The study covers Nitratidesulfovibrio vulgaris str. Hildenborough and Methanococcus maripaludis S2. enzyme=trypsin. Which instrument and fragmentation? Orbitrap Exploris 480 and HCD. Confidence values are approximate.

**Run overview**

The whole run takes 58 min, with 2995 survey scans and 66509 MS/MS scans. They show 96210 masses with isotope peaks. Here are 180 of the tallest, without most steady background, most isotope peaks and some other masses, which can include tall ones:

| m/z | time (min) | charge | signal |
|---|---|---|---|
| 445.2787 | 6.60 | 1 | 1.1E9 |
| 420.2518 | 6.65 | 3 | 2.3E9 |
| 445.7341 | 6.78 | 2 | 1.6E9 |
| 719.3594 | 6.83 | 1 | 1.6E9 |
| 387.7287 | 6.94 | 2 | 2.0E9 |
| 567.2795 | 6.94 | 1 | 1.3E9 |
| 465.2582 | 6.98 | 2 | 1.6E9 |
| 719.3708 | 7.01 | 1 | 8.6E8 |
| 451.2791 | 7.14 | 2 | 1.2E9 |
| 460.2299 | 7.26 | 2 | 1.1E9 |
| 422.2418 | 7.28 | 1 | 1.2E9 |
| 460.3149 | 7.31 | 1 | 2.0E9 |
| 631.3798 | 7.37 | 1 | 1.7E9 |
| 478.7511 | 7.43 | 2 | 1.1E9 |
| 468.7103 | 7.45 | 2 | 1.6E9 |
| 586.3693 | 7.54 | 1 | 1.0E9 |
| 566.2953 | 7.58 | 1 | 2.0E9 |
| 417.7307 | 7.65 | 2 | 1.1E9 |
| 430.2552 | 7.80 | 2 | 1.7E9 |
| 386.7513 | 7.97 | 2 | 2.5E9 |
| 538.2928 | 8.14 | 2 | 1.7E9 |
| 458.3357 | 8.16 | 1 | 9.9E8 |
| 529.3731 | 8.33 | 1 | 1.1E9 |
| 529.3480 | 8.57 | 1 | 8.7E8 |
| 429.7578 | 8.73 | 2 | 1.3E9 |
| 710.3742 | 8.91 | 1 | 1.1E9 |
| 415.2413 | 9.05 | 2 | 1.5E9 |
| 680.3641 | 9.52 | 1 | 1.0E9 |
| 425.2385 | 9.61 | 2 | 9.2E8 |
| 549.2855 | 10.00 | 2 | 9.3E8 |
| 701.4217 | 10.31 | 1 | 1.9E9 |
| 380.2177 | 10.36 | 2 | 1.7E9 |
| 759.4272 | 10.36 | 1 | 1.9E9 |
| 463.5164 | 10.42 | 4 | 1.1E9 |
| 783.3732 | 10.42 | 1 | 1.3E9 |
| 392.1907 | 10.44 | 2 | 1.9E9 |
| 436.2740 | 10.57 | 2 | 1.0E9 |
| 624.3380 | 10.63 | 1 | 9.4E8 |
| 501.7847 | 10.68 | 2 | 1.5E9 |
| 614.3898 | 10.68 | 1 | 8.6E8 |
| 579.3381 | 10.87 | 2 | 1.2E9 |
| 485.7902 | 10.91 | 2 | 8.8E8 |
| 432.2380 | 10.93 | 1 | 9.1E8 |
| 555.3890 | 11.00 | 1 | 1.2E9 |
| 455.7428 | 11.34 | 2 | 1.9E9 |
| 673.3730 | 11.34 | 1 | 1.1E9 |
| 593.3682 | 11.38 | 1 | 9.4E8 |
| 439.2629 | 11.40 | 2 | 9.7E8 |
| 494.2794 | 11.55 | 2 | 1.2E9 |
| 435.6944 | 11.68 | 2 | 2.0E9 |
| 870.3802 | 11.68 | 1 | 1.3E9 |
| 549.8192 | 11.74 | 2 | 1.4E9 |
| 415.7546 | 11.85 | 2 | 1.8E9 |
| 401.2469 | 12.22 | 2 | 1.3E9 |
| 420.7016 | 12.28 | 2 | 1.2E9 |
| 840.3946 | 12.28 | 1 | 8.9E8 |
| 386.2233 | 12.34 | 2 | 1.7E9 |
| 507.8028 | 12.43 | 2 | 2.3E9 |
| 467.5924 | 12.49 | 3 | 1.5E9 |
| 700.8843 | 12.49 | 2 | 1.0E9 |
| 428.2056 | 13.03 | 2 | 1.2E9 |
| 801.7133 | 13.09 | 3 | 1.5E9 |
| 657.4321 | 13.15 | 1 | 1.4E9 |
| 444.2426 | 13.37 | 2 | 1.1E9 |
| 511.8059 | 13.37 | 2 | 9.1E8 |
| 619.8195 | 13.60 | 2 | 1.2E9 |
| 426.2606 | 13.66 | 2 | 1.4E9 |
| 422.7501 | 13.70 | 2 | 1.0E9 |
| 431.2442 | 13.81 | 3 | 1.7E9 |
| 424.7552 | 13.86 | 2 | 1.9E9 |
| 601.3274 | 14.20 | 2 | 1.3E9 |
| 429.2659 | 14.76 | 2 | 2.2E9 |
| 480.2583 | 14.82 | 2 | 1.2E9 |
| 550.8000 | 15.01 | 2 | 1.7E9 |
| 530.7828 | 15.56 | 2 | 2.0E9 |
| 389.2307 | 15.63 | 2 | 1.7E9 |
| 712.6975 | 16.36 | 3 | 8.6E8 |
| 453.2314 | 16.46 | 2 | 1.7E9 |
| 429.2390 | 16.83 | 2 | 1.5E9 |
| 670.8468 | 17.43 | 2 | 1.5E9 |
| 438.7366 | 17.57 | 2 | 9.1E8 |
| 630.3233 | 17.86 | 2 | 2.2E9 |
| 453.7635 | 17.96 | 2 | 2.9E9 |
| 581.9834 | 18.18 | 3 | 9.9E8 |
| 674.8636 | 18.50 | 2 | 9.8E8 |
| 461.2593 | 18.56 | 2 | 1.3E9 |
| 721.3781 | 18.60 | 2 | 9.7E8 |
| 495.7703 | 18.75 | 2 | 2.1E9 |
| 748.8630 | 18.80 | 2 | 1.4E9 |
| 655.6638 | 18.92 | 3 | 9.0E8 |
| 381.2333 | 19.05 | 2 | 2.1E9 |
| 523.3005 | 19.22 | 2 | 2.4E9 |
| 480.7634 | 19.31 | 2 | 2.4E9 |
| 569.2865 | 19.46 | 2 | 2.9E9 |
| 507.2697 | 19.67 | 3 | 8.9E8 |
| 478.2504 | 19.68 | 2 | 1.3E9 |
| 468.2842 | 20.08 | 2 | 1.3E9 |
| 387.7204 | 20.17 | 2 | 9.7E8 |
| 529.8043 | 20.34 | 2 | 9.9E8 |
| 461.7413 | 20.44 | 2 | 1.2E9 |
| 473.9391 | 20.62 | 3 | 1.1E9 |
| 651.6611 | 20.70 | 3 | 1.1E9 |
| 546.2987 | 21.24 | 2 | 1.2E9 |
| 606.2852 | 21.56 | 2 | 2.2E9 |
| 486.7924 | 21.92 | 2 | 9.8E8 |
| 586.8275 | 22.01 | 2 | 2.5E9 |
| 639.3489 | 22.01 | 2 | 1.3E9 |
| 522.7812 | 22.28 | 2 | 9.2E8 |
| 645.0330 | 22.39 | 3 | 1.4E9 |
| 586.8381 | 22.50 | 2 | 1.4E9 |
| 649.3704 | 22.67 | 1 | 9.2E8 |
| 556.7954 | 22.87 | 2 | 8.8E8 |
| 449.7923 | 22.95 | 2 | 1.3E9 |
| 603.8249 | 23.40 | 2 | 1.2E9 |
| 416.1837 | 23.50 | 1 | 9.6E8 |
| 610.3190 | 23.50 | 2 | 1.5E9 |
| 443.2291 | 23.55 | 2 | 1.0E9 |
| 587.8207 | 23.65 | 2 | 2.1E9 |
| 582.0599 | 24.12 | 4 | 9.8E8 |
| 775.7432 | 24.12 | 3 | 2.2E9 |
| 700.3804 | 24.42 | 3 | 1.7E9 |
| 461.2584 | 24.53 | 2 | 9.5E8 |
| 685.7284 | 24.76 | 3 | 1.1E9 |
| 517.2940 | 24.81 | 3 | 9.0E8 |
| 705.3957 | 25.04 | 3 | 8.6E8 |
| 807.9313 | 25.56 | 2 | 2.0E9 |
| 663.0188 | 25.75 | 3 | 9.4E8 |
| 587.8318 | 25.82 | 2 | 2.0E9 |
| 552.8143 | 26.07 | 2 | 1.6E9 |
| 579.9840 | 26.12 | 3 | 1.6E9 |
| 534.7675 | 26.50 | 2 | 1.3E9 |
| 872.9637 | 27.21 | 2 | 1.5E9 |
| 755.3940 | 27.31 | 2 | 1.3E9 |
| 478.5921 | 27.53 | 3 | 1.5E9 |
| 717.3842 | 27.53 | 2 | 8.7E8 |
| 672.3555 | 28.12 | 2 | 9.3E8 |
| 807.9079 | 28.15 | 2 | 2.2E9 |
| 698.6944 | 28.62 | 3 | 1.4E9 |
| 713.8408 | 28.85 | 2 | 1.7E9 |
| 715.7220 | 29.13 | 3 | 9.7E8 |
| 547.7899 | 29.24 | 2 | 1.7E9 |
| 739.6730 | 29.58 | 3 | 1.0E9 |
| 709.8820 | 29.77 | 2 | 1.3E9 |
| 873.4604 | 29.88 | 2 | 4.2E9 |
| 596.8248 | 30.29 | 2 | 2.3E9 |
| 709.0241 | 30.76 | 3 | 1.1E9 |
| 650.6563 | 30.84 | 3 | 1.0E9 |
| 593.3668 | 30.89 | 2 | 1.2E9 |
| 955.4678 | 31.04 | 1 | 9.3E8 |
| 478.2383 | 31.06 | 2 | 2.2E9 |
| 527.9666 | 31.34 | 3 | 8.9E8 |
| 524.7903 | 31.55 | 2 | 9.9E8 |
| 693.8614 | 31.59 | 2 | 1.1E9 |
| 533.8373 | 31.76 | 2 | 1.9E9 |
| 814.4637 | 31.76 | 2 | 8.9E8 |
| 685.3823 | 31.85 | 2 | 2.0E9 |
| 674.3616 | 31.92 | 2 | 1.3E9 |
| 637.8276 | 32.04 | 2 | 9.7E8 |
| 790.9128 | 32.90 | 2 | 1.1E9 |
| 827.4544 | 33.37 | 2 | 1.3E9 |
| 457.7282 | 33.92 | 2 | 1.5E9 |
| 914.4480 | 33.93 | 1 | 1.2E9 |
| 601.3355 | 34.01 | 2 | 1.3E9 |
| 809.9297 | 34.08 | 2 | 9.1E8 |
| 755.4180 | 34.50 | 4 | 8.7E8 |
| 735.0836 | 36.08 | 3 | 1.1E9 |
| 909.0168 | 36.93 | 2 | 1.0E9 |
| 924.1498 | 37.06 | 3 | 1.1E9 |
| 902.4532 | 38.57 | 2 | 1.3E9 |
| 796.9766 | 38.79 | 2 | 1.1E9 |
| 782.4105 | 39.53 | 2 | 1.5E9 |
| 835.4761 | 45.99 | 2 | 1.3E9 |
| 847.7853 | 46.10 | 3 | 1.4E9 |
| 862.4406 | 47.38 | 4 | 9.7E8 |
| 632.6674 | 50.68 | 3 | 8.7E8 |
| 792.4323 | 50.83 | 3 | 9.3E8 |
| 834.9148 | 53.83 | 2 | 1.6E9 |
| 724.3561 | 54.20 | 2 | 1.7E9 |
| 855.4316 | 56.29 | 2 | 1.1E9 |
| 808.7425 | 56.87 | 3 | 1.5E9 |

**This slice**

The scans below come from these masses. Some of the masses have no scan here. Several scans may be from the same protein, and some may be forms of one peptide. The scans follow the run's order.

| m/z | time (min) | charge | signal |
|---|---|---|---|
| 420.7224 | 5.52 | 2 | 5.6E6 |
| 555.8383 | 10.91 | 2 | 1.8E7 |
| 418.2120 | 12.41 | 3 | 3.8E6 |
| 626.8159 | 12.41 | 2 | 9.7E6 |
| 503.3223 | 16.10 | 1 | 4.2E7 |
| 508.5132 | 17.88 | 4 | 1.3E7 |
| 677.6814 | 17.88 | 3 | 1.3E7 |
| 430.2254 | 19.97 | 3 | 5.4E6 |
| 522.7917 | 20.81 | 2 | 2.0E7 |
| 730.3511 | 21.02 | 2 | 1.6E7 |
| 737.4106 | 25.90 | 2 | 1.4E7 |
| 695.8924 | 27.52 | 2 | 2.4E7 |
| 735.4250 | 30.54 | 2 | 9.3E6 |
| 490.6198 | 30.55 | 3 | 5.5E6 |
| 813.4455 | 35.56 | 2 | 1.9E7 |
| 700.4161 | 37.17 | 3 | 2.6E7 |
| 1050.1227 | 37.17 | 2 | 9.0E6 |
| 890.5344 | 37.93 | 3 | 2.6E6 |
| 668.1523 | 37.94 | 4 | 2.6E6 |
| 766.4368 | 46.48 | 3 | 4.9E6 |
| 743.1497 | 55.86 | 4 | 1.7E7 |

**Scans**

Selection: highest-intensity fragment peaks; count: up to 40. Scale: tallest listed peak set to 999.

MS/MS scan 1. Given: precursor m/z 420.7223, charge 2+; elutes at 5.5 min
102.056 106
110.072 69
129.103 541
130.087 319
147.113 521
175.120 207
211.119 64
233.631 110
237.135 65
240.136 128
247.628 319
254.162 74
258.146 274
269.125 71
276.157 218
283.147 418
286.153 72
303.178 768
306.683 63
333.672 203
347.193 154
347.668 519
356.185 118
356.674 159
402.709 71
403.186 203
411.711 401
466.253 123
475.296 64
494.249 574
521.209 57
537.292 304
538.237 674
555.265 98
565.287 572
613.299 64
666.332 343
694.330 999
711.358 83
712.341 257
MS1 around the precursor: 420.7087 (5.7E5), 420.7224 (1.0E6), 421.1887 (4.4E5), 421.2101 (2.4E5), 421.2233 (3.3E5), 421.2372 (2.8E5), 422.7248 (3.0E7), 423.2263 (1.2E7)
Interpretation: AREHAEK
P(correct): 98%
From: Formate-dependent phosphoribosylglycinamide formyltransferase (purT, Q6M0Z5, Methanococcus maripaludis)
Fragment annotation:
102.056,Imm-E
110.072,Imm-H
129.103,y1-H2O
130.087,y1-NH3
147.113,y1
211.119,b2-NH3
247.628,b4++
258.146,y2-H2O
276.157,y2
283.147,b5++
286.153,int RE
347.193,y3
347.668,b6++
466.253,a4
494.249,b4
537.292,a5
565.287,b5
613.299,y5
666.332,a6
694.330,b6

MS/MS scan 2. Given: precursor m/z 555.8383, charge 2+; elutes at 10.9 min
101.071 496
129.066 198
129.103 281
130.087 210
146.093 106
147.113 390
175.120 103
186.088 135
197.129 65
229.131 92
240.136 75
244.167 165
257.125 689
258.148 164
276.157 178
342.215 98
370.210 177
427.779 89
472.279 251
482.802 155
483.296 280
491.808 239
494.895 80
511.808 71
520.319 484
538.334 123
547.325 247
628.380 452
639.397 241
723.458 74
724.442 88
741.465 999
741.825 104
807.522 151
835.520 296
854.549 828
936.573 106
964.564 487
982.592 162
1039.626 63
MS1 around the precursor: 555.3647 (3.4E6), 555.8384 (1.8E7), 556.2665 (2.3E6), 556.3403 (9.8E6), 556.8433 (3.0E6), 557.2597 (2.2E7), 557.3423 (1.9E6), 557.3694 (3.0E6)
Interpretation: AGQIIRPVEK
P(correct): 99%
From: Histidinol dehydrogenase (hisD, P60862, Methanococcus maripaludis)
Fragment annotation:
101.071,a2
129.066,b2
129.103,y1-H2O
130.087,y1-NH3
147.113,y1
186.088,int GQ
197.129,int PV
229.131,a3
257.125,b3
258.148,y2-H2O
276.157,y2
342.215,a4
370.210,b4
427.779,y7++
472.279,y4
482.802,y8-H2O++
483.296,b5
491.808,y8++
511.808,y9-NH3++
520.319,y9++
547.325,prec-NH3++
628.380,y5
639.397,b6
723.458,y6-H2O
724.442,y6-NH3
741.465,y6
807.522,a8
835.520,b8
854.549,y7
936.573,a9
964.564,b9
1039.626,y9

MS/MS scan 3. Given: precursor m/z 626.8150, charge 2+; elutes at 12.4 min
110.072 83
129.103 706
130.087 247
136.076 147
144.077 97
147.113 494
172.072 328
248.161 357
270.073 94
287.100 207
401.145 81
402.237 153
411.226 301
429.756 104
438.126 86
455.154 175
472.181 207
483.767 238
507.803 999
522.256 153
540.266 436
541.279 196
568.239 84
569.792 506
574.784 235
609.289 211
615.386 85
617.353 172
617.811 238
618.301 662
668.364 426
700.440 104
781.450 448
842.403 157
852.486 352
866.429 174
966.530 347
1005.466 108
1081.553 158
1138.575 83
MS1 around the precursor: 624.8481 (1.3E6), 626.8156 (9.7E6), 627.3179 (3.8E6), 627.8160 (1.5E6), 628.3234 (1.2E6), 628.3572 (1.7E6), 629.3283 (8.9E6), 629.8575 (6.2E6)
Interpretation: NGDNALKEYTK
P(correct): 99%
From: Histidinol dehydrogenase (hisD, P60862, Methanococcus maripaludis)
Fragment annotation:
129.103,y1-H2O
130.087,y1-NH3
136.076,Imm-Y
144.077,a2
147.113,y1
172.072,b2
248.161,y2
270.073,b3-NH3
287.100,b3
401.145,b4
411.226,y3
455.154,b5-NH3
472.181,b5
483.767,y8++
522.256,y4-H2O
540.266,y4
541.279,y9++
568.239,b6-NH3
569.792,y10++
617.811,prec-H2O++
618.301,prec-NH3++
668.364,y5
781.450,y6
842.403,b8
852.486,y7
966.530,y8
1005.466,b9
1081.553,y9
1138.575,y10

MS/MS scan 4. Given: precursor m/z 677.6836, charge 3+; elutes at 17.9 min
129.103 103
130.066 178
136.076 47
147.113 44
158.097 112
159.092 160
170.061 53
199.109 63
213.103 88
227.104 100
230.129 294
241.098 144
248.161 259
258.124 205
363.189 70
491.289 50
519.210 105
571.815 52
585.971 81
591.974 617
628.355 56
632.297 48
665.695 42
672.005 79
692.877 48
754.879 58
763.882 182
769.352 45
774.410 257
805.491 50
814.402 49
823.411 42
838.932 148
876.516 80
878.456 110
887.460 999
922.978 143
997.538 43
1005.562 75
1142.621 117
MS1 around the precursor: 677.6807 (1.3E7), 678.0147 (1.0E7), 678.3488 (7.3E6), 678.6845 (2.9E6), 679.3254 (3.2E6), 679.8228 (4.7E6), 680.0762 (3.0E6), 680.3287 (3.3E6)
Interpretation: WAPEYEIHEASKVKDTK
P(correct): 99%
From: Formate-dependent phosphoribosylglycinamide formyltransferase (purT, Q6M0Z5, Methanococcus maripaludis)
Fragment annotation:
129.103,y1-H2O
136.076,Imm-Y
147.113,y1
159.092,Imm-W
199.109,int PE-CO
227.104,int PE
230.129,a2
248.161,y2
258.124,b2
363.189,y3
491.289,y4
519.210,int PEYE
571.815,y10++
591.974,y15+++
628.355,y11++
632.297,int PEYEI
672.005,prec-NH3+++
692.877,y12++
769.352,int PEYEIH
774.410,y13++
838.932,y14++
876.516,y8
878.456,y15-H2O++
887.460,y15++
922.978,y16++
1005.562,y9
1142.621,y10

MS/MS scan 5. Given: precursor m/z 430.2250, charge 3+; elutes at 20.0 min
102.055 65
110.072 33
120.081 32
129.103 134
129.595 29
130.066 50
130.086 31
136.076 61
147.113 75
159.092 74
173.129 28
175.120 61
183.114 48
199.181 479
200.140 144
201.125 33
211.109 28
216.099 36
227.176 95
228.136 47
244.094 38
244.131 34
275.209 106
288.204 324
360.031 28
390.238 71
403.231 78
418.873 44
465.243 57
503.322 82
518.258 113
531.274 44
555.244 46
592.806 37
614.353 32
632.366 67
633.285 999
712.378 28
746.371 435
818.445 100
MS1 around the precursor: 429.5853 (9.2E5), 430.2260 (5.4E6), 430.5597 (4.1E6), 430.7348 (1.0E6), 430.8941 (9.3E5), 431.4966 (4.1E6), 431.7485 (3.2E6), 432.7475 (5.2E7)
Interpretation: NLNEWEIDKK
P(correct): 99%
From: Histidinol dehydrogenase (hisD, P60862, Methanococcus maripaludis)
Fragment annotation:
102.055,Imm-E
129.103,y1-H2O
129.595,y2-NH3++
130.086,y1-NH3
147.113,y1
159.092,Imm-W
200.140,a2
211.109,b2-NH3
228.136,b2
275.209,y2
390.238,y3
465.243,y7-H2O++
503.322,y4
531.274,y8++
614.353,y5-H2O
632.366,y5
818.445,y6
Further peaks fit a co-eluting peptide: LLDDDLR (2+, m/z 430.23): y1 175.120, b2 227.176, y2 288.204, y3 403.231, y4 518.258, y5 633.285, y6 746.371

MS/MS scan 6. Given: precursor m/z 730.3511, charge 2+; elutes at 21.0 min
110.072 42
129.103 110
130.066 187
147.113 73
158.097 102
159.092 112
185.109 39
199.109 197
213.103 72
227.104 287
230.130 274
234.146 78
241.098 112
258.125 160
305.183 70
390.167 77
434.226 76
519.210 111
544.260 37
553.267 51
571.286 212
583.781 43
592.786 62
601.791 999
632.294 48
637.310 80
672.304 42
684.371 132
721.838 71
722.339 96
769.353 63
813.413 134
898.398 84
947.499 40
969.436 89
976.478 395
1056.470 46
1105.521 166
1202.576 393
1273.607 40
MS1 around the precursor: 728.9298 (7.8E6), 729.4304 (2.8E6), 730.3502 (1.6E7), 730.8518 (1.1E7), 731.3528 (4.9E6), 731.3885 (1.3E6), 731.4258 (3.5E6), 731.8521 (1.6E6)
Relative to scan 4, this peptide measures about 571.34 Da lighter. Shared peaks include scan 4's b2 and y1. Shifted by that mass, divided by the ion's charge: scan 4's y8 to 305.183 (y3 here), y9 to 434.226 (y4 here), y10 to 571.286 (y5 here), y14++ to 553.267 (y9++ here), y15++ to 601.791 (y10++ here).
Interpretation: WAPEYEIHEASK
P(correct): 99%
From: Formate-dependent phosphoribosylglycinamide formyltransferase (purT, Q6M0Z5, Methanococcus maripaludis)
Fragment annotation:
110.072,Imm-H
129.103,y1-H2O
147.113,y1
159.092,Imm-W
199.109,int PE-CO
227.104,int PE
230.130,a2
234.146,y2
258.125,b2
305.183,y3
390.167,int PEY
434.226,y4
519.210,int PEYE
544.260,y9-H2O++
553.267,y9++
571.286,y5
592.786,y10-H2O++
601.791,y10++
632.294,int PEYEI
637.310,y11++
684.371,y6
721.838,prec-NH3++
722.339,prec-NH3++ isotope
769.353,int PEYEIH
813.413,y7
976.478,y8
1105.521,y9
1202.576,y10
1273.607,y11

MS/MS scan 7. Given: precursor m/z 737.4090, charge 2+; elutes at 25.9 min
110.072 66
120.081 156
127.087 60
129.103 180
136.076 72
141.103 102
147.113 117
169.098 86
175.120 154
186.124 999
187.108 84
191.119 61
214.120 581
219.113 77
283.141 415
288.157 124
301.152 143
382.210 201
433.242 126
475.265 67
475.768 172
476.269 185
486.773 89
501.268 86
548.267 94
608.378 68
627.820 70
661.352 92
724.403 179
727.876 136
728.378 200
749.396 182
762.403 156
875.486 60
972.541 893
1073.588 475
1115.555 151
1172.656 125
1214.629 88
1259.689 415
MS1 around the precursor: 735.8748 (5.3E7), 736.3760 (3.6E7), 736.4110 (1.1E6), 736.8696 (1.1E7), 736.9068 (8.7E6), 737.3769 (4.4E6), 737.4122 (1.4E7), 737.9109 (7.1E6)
Interpretation: NVSVTPLTLDNTAK at M+1
P(correct): 90%
Fragment annotation:
129.103,y1-H2O
147.113,y1
169.098,int VS-H2O
186.124,a2
187.108,int VS
214.120,b2
283.141,b3-H2O
288.157,int SVT
301.152,b3
382.210,b4-H2O
433.242,y4
486.773,y9++
501.268,b5
548.267,y5
661.352,y6
762.403,y7
875.486,y8
972.541,y9
1073.588,y10
1172.656,y11
1259.689,y12

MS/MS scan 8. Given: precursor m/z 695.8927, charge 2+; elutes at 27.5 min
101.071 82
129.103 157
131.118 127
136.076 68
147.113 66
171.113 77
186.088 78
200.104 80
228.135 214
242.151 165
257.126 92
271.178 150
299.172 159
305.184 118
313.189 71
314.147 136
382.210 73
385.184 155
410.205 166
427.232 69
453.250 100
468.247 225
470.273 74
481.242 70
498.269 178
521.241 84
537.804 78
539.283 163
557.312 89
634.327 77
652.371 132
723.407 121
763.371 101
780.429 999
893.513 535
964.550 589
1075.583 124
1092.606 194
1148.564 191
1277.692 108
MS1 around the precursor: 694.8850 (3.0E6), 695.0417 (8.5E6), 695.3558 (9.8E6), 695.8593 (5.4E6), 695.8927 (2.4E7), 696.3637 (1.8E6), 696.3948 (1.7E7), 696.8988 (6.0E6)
Interpretation: IGGAQAIGALAYGTK
P(correct): 99%
From: Histidinol dehydrogenase (hisD, P60862, Methanococcus maripaludis)
Fragment annotation:
101.071,Imm-Q
129.103,y1-H2O
136.076,Imm-Y
147.113,y1
171.113,b2
186.088,int GGA
200.104,int AQ
228.135,b3
257.126,int GAQ
271.178,a4
299.172,b4
305.184,y3
313.189,int QAI
314.147,int GGAQ
410.205,b5-NH3
427.232,b5
468.247,y4
470.273,a6
481.242,b6-NH3
498.269,b6
537.804,y11-H2O++
539.283,y5
652.371,y6
723.407,y7
780.429,y8
893.513,y9
964.550,y10
1075.583,y11-NH3
1092.606,y11
1277.692,y14
Further peaks fit a co-eluting peptide: LQGNTLELMADGK (2+, m/z 695.36): b2 242.151, y5 521.241, y6 634.327, y7 763.371, y11 1148.564

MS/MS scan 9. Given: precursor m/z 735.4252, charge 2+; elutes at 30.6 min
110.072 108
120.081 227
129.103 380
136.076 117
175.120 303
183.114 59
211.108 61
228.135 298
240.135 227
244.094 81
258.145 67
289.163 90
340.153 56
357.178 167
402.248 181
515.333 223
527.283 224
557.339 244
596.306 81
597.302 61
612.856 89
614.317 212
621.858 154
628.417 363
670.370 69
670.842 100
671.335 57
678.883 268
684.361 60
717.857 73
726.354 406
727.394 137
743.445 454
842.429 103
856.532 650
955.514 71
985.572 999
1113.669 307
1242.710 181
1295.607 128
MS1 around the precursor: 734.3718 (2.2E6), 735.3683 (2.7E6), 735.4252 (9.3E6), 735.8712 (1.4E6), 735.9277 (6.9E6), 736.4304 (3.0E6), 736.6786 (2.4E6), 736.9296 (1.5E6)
Interpretation: LNEKELDIILNR
P(correct): 99%
From: Histidinol dehydrogenase (hisD, P60862, Methanococcus maripaludis)
Fragment annotation:
175.120,y1
211.108,b2-NH3
228.135,b2
240.135,int EK-H2O
244.094,int NE
258.145,int EK
289.163,y2
340.153,b3-NH3
357.178,b3
402.248,y3
515.333,y4
557.339,y9++
596.306,b5-H2O
612.856,y10-H2O++
614.317,b5
621.858,y10++
628.417,y5
670.370,y11-NH3++
678.883,y11++
743.445,y6
842.429,b7
856.532,y7
955.514,b8
985.572,y8
1113.669,y9
1242.710,y10

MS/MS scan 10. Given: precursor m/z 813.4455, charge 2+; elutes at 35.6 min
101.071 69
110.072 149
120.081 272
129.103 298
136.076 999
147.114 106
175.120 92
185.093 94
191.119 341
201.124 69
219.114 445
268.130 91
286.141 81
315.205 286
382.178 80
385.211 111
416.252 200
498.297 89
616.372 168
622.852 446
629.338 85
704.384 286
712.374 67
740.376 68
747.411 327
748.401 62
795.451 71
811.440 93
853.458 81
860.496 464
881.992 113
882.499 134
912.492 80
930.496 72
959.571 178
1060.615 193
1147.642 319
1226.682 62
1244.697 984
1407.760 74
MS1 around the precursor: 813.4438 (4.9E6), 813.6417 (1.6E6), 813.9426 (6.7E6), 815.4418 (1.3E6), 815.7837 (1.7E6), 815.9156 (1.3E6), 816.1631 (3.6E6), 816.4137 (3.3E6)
Interpretation: AFYPSTVLMTVTPAK
P(correct): 90%
From: Histidinol dehydrogenase (hisD, P60862, Methanococcus maripaludis)
Fragment annotation:
120.081,Imm-F
129.103,y1-H2O
136.076,Imm-Y
147.114,y1
185.093,int PS
191.119,a2
201.124,y2-NH3
219.114,b2
268.130,int PST-H2O
286.141,int PST
315.205,y3
382.178,b3
385.211,int PSTV
416.252,y4
498.297,y5-NH3
616.372,y6
622.852,y12++
629.338,int PSTVLM
704.384,y13++
747.411,y7
860.496,y8
959.571,y9
1060.615,y10
1147.642,y11
1226.682,y12-H2O
1244.697,y12
1407.760,y13

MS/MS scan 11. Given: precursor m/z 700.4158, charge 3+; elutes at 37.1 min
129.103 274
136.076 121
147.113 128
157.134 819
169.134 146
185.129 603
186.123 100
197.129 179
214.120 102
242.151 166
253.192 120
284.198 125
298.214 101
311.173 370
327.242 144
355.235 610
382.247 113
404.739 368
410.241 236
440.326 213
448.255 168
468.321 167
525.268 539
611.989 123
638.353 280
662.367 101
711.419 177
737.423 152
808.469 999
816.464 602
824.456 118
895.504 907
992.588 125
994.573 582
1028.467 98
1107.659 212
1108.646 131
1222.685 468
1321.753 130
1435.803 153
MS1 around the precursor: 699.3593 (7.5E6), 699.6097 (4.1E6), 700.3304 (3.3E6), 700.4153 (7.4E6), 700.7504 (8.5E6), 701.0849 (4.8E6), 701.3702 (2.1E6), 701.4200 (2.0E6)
Interpretation: AILGLPVNVDIVSPGASHVIK
P(correct): 99%
From: Formate-dependent phosphoribosylglycinamide formyltransferase (purT, Q6M0Z5, Methanococcus maripaludis)
Fragment annotation:
129.103,y1-H2O
147.113,y1
157.134,a2
169.134,int PV-CO
185.129,b2
186.123,int VN-CO
197.129,int PV
214.120,int VN
284.198,int ILG
298.214,b3
311.173,int PVN
327.242,a4
355.235,b4
404.739,y8++
410.241,int PVNV
440.326,a5
448.255,y9++
468.321,b5
525.268,int PVNVD
638.353,int PVNVDI
711.419,y7
808.469,y8
816.464,y16++
895.504,y9
992.588,b10
994.573,y10
1107.659,y11
1222.685,y12
1321.753,y13
1435.803,y14

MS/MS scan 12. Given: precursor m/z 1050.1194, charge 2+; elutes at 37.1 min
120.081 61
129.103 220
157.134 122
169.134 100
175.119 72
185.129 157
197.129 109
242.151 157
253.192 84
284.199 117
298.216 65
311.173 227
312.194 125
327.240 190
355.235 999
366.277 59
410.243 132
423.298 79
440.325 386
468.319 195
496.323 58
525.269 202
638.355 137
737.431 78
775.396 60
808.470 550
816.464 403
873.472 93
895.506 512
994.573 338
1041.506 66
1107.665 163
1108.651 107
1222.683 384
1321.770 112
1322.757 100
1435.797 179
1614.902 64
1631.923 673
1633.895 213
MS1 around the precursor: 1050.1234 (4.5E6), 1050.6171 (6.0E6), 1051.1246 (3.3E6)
Same neutral mass as scan 11, in a different charge state and at about the same time. Recurring here: scan 11's b5, y8, y9, y10, y11, y12, y14 and y16++.
Interpretation: AILGLPVNVDIVSPGASHVIK
P(correct): 99%
From: Formate-dependent phosphoribosylglycinamide formyltransferase (purT, Q6M0Z5, Methanococcus maripaludis)
Fragment annotation:
129.103,y1-H2O
157.134,a2
169.134,int PV-CO
185.129,b2
197.129,int PV
284.199,int ILG
298.216,b3
311.173,int PVN
327.240,a4
355.235,b4
410.243,int PVNV
440.325,a5
468.319,b5
496.323,y4
525.269,int PVNVD
638.355,int PVNVDI
808.470,y8
816.464,y16++
895.506,y9
994.573,y10
1107.665,y11
1222.683,y12
1435.797,y14
1614.902,y16-NH3
1631.923,y16

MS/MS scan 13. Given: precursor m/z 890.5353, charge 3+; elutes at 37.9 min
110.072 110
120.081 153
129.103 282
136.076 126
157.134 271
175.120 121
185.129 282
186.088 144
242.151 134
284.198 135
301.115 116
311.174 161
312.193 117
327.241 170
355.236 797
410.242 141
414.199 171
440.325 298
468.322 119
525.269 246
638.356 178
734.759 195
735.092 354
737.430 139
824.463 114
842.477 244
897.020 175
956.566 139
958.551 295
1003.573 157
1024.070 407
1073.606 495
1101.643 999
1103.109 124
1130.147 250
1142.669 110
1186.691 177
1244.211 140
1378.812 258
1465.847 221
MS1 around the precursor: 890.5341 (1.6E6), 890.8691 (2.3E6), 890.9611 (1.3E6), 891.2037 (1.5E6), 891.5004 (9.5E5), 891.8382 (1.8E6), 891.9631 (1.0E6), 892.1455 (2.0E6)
Against scan 11, the neutral mass is about 570.36 Da heavier. Shared peaks include scan 11's b2, b4 and b5. Moved by the same mass, divided by the ion's charge: scan 11's y8 to 1378.812 (y13 here), y9 to 1465.847 (y14 here), y16++ to 1101.643 (y21++ here).
Interpretation: AILGLPVNVDIVSPGASHVIKSEILK
P(correct): 90%
From: Formate-dependent phosphoribosylglycinamide formyltransferase (purT, Q6M0Z5, Methanococcus maripaludis)
Fragment annotation:
110.072,Imm-H
129.103,y1-H2O
157.134,a2
185.129,b2
284.198,int ILG
311.174,int PVN
327.241,a4
355.236,b4
410.242,int PVNV
440.325,a5
468.322,b5
525.269,int PVNVD
638.356,int PVNVDI
897.020,y17++
1003.573,y19++
1101.643,y21++
1186.691,y23++
1378.812,y13
1465.847,y14

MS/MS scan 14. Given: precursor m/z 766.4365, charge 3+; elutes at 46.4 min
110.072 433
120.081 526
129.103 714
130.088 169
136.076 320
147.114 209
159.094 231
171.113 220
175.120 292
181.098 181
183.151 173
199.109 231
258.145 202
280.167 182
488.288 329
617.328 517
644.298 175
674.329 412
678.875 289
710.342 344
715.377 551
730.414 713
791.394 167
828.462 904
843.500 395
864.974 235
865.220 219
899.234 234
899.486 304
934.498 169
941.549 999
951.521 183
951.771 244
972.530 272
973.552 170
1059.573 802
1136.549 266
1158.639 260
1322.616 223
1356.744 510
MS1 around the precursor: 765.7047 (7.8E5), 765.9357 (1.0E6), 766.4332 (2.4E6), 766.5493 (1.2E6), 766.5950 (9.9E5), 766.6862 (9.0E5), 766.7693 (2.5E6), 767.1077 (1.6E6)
Interpretation: NKTNISGILPTVSEILENVQK
P(correct): 99%
From: Histidinol dehydrogenase (hisD, P60862, Methanococcus maripaludis)
Fragment annotation:
129.103,y1-H2O
130.088,y1-NH3
147.114,y1
171.113,int GI
181.098,int PT-H2O
199.109,int PT
258.145,y2-NH3
488.288,y4
617.328,y5
678.875,y12++
715.377,b7
730.414,y6
828.462,b8
843.500,y7
941.549,b9
1059.573,y9
1158.639,y10
1356.744,y12

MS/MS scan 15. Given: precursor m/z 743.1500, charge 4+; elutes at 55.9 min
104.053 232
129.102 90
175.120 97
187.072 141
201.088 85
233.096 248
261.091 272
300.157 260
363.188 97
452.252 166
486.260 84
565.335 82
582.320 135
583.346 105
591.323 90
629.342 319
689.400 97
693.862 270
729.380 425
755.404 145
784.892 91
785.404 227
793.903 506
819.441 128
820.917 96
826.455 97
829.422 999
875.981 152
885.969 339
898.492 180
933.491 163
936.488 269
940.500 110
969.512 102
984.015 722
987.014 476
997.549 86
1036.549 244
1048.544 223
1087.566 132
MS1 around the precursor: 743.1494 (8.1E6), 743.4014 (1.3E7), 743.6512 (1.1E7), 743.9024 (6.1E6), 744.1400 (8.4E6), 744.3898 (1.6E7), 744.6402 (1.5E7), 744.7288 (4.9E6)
Interpretation: EGLLGISDIVTTLAEAEGLFNHSEAVKR
P(correct): 99%
From: Histidinol dehydrogenase (hisD, P60862, Methanococcus maripaludis)
Fragment annotation:
175.120,y1
187.072,b2
201.088,int AE
300.157,b3
452.252,b5-H2O
565.335,b6-H2O
583.346,b6
629.342,y11++
689.400,y6
693.862,y12++
729.380,y13++
784.892,y14-H2O++
785.404,b8
793.903,y14++
820.917,y15-NH3++
826.455,y7
829.422,y15++
885.969,y16++
898.492,b9
936.488,y17++
940.500,y8
987.014,y18++
997.549,b10
1036.549,y19++
1087.566,y9

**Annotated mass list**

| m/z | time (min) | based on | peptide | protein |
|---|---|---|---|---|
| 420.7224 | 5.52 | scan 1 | AREHAEK | purT |
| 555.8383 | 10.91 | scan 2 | AGQIIRPVEK | hisD |
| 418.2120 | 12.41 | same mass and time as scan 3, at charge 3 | NGDNALKEYTK | hisD |
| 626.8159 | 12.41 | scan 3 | NGDNALKEYTK | hisD |
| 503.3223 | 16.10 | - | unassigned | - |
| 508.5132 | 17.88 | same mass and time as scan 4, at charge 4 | WAPEYEIHEASKVKDTK | purT |
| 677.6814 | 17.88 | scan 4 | WAPEYEIHEASKVKDTK | purT |
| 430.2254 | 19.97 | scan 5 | NLNEWEIDKK | hisD |
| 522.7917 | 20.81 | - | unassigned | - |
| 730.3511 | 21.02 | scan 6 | WAPEYEIHEASK | purT |
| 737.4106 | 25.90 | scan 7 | NVSVTPLTLDNTAK at M+1 | - |
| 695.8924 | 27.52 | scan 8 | IGGAQAIGALAYGTK | hisD |
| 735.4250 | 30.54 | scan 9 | LNEKELDIILNR | hisD |
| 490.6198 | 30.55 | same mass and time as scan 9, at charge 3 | LNEKELDIILNR | hisD |
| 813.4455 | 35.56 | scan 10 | AFYPSTVLMTVTPAK | hisD |
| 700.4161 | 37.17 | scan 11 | AILGLPVNVDIVSPGASHVIK | purT |
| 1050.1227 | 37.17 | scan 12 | AILGLPVNVDIVSPGASHVIK | purT |
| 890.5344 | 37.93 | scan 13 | AILGLPVNVDIVSPGASHVIKSEILK | purT |
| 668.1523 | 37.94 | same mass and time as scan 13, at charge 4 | AILGLPVNVDIVSPGASHVIKSEILK | purT |
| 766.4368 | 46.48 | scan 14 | NKTNISGILPTVSEILENVQK | hisD |
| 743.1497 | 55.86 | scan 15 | EGLLGISDIVTTLAEAEGLFNHSEAVKR | hisD |

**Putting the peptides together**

- Scans 1, 4, 6, 11, 12 and 13: 5 peptides of Formate-dependent phosphoribosylglycinamide formyltransferase (purT, Q6M0Z5, Methanococcus maripaludis). These scans cover residues 304-346 and 374-380 of its 388 residues.
- Scans 2, 3, 5, 8, 9, 10, 14 and 15: 8 peptides of Histidinol dehydrogenase (hisD, P60862, Methanococcus maripaludis). These scans cover residues 9-52, 101-110, 114-123, 133-147, 184-198 and 394-421 of its 424 residues.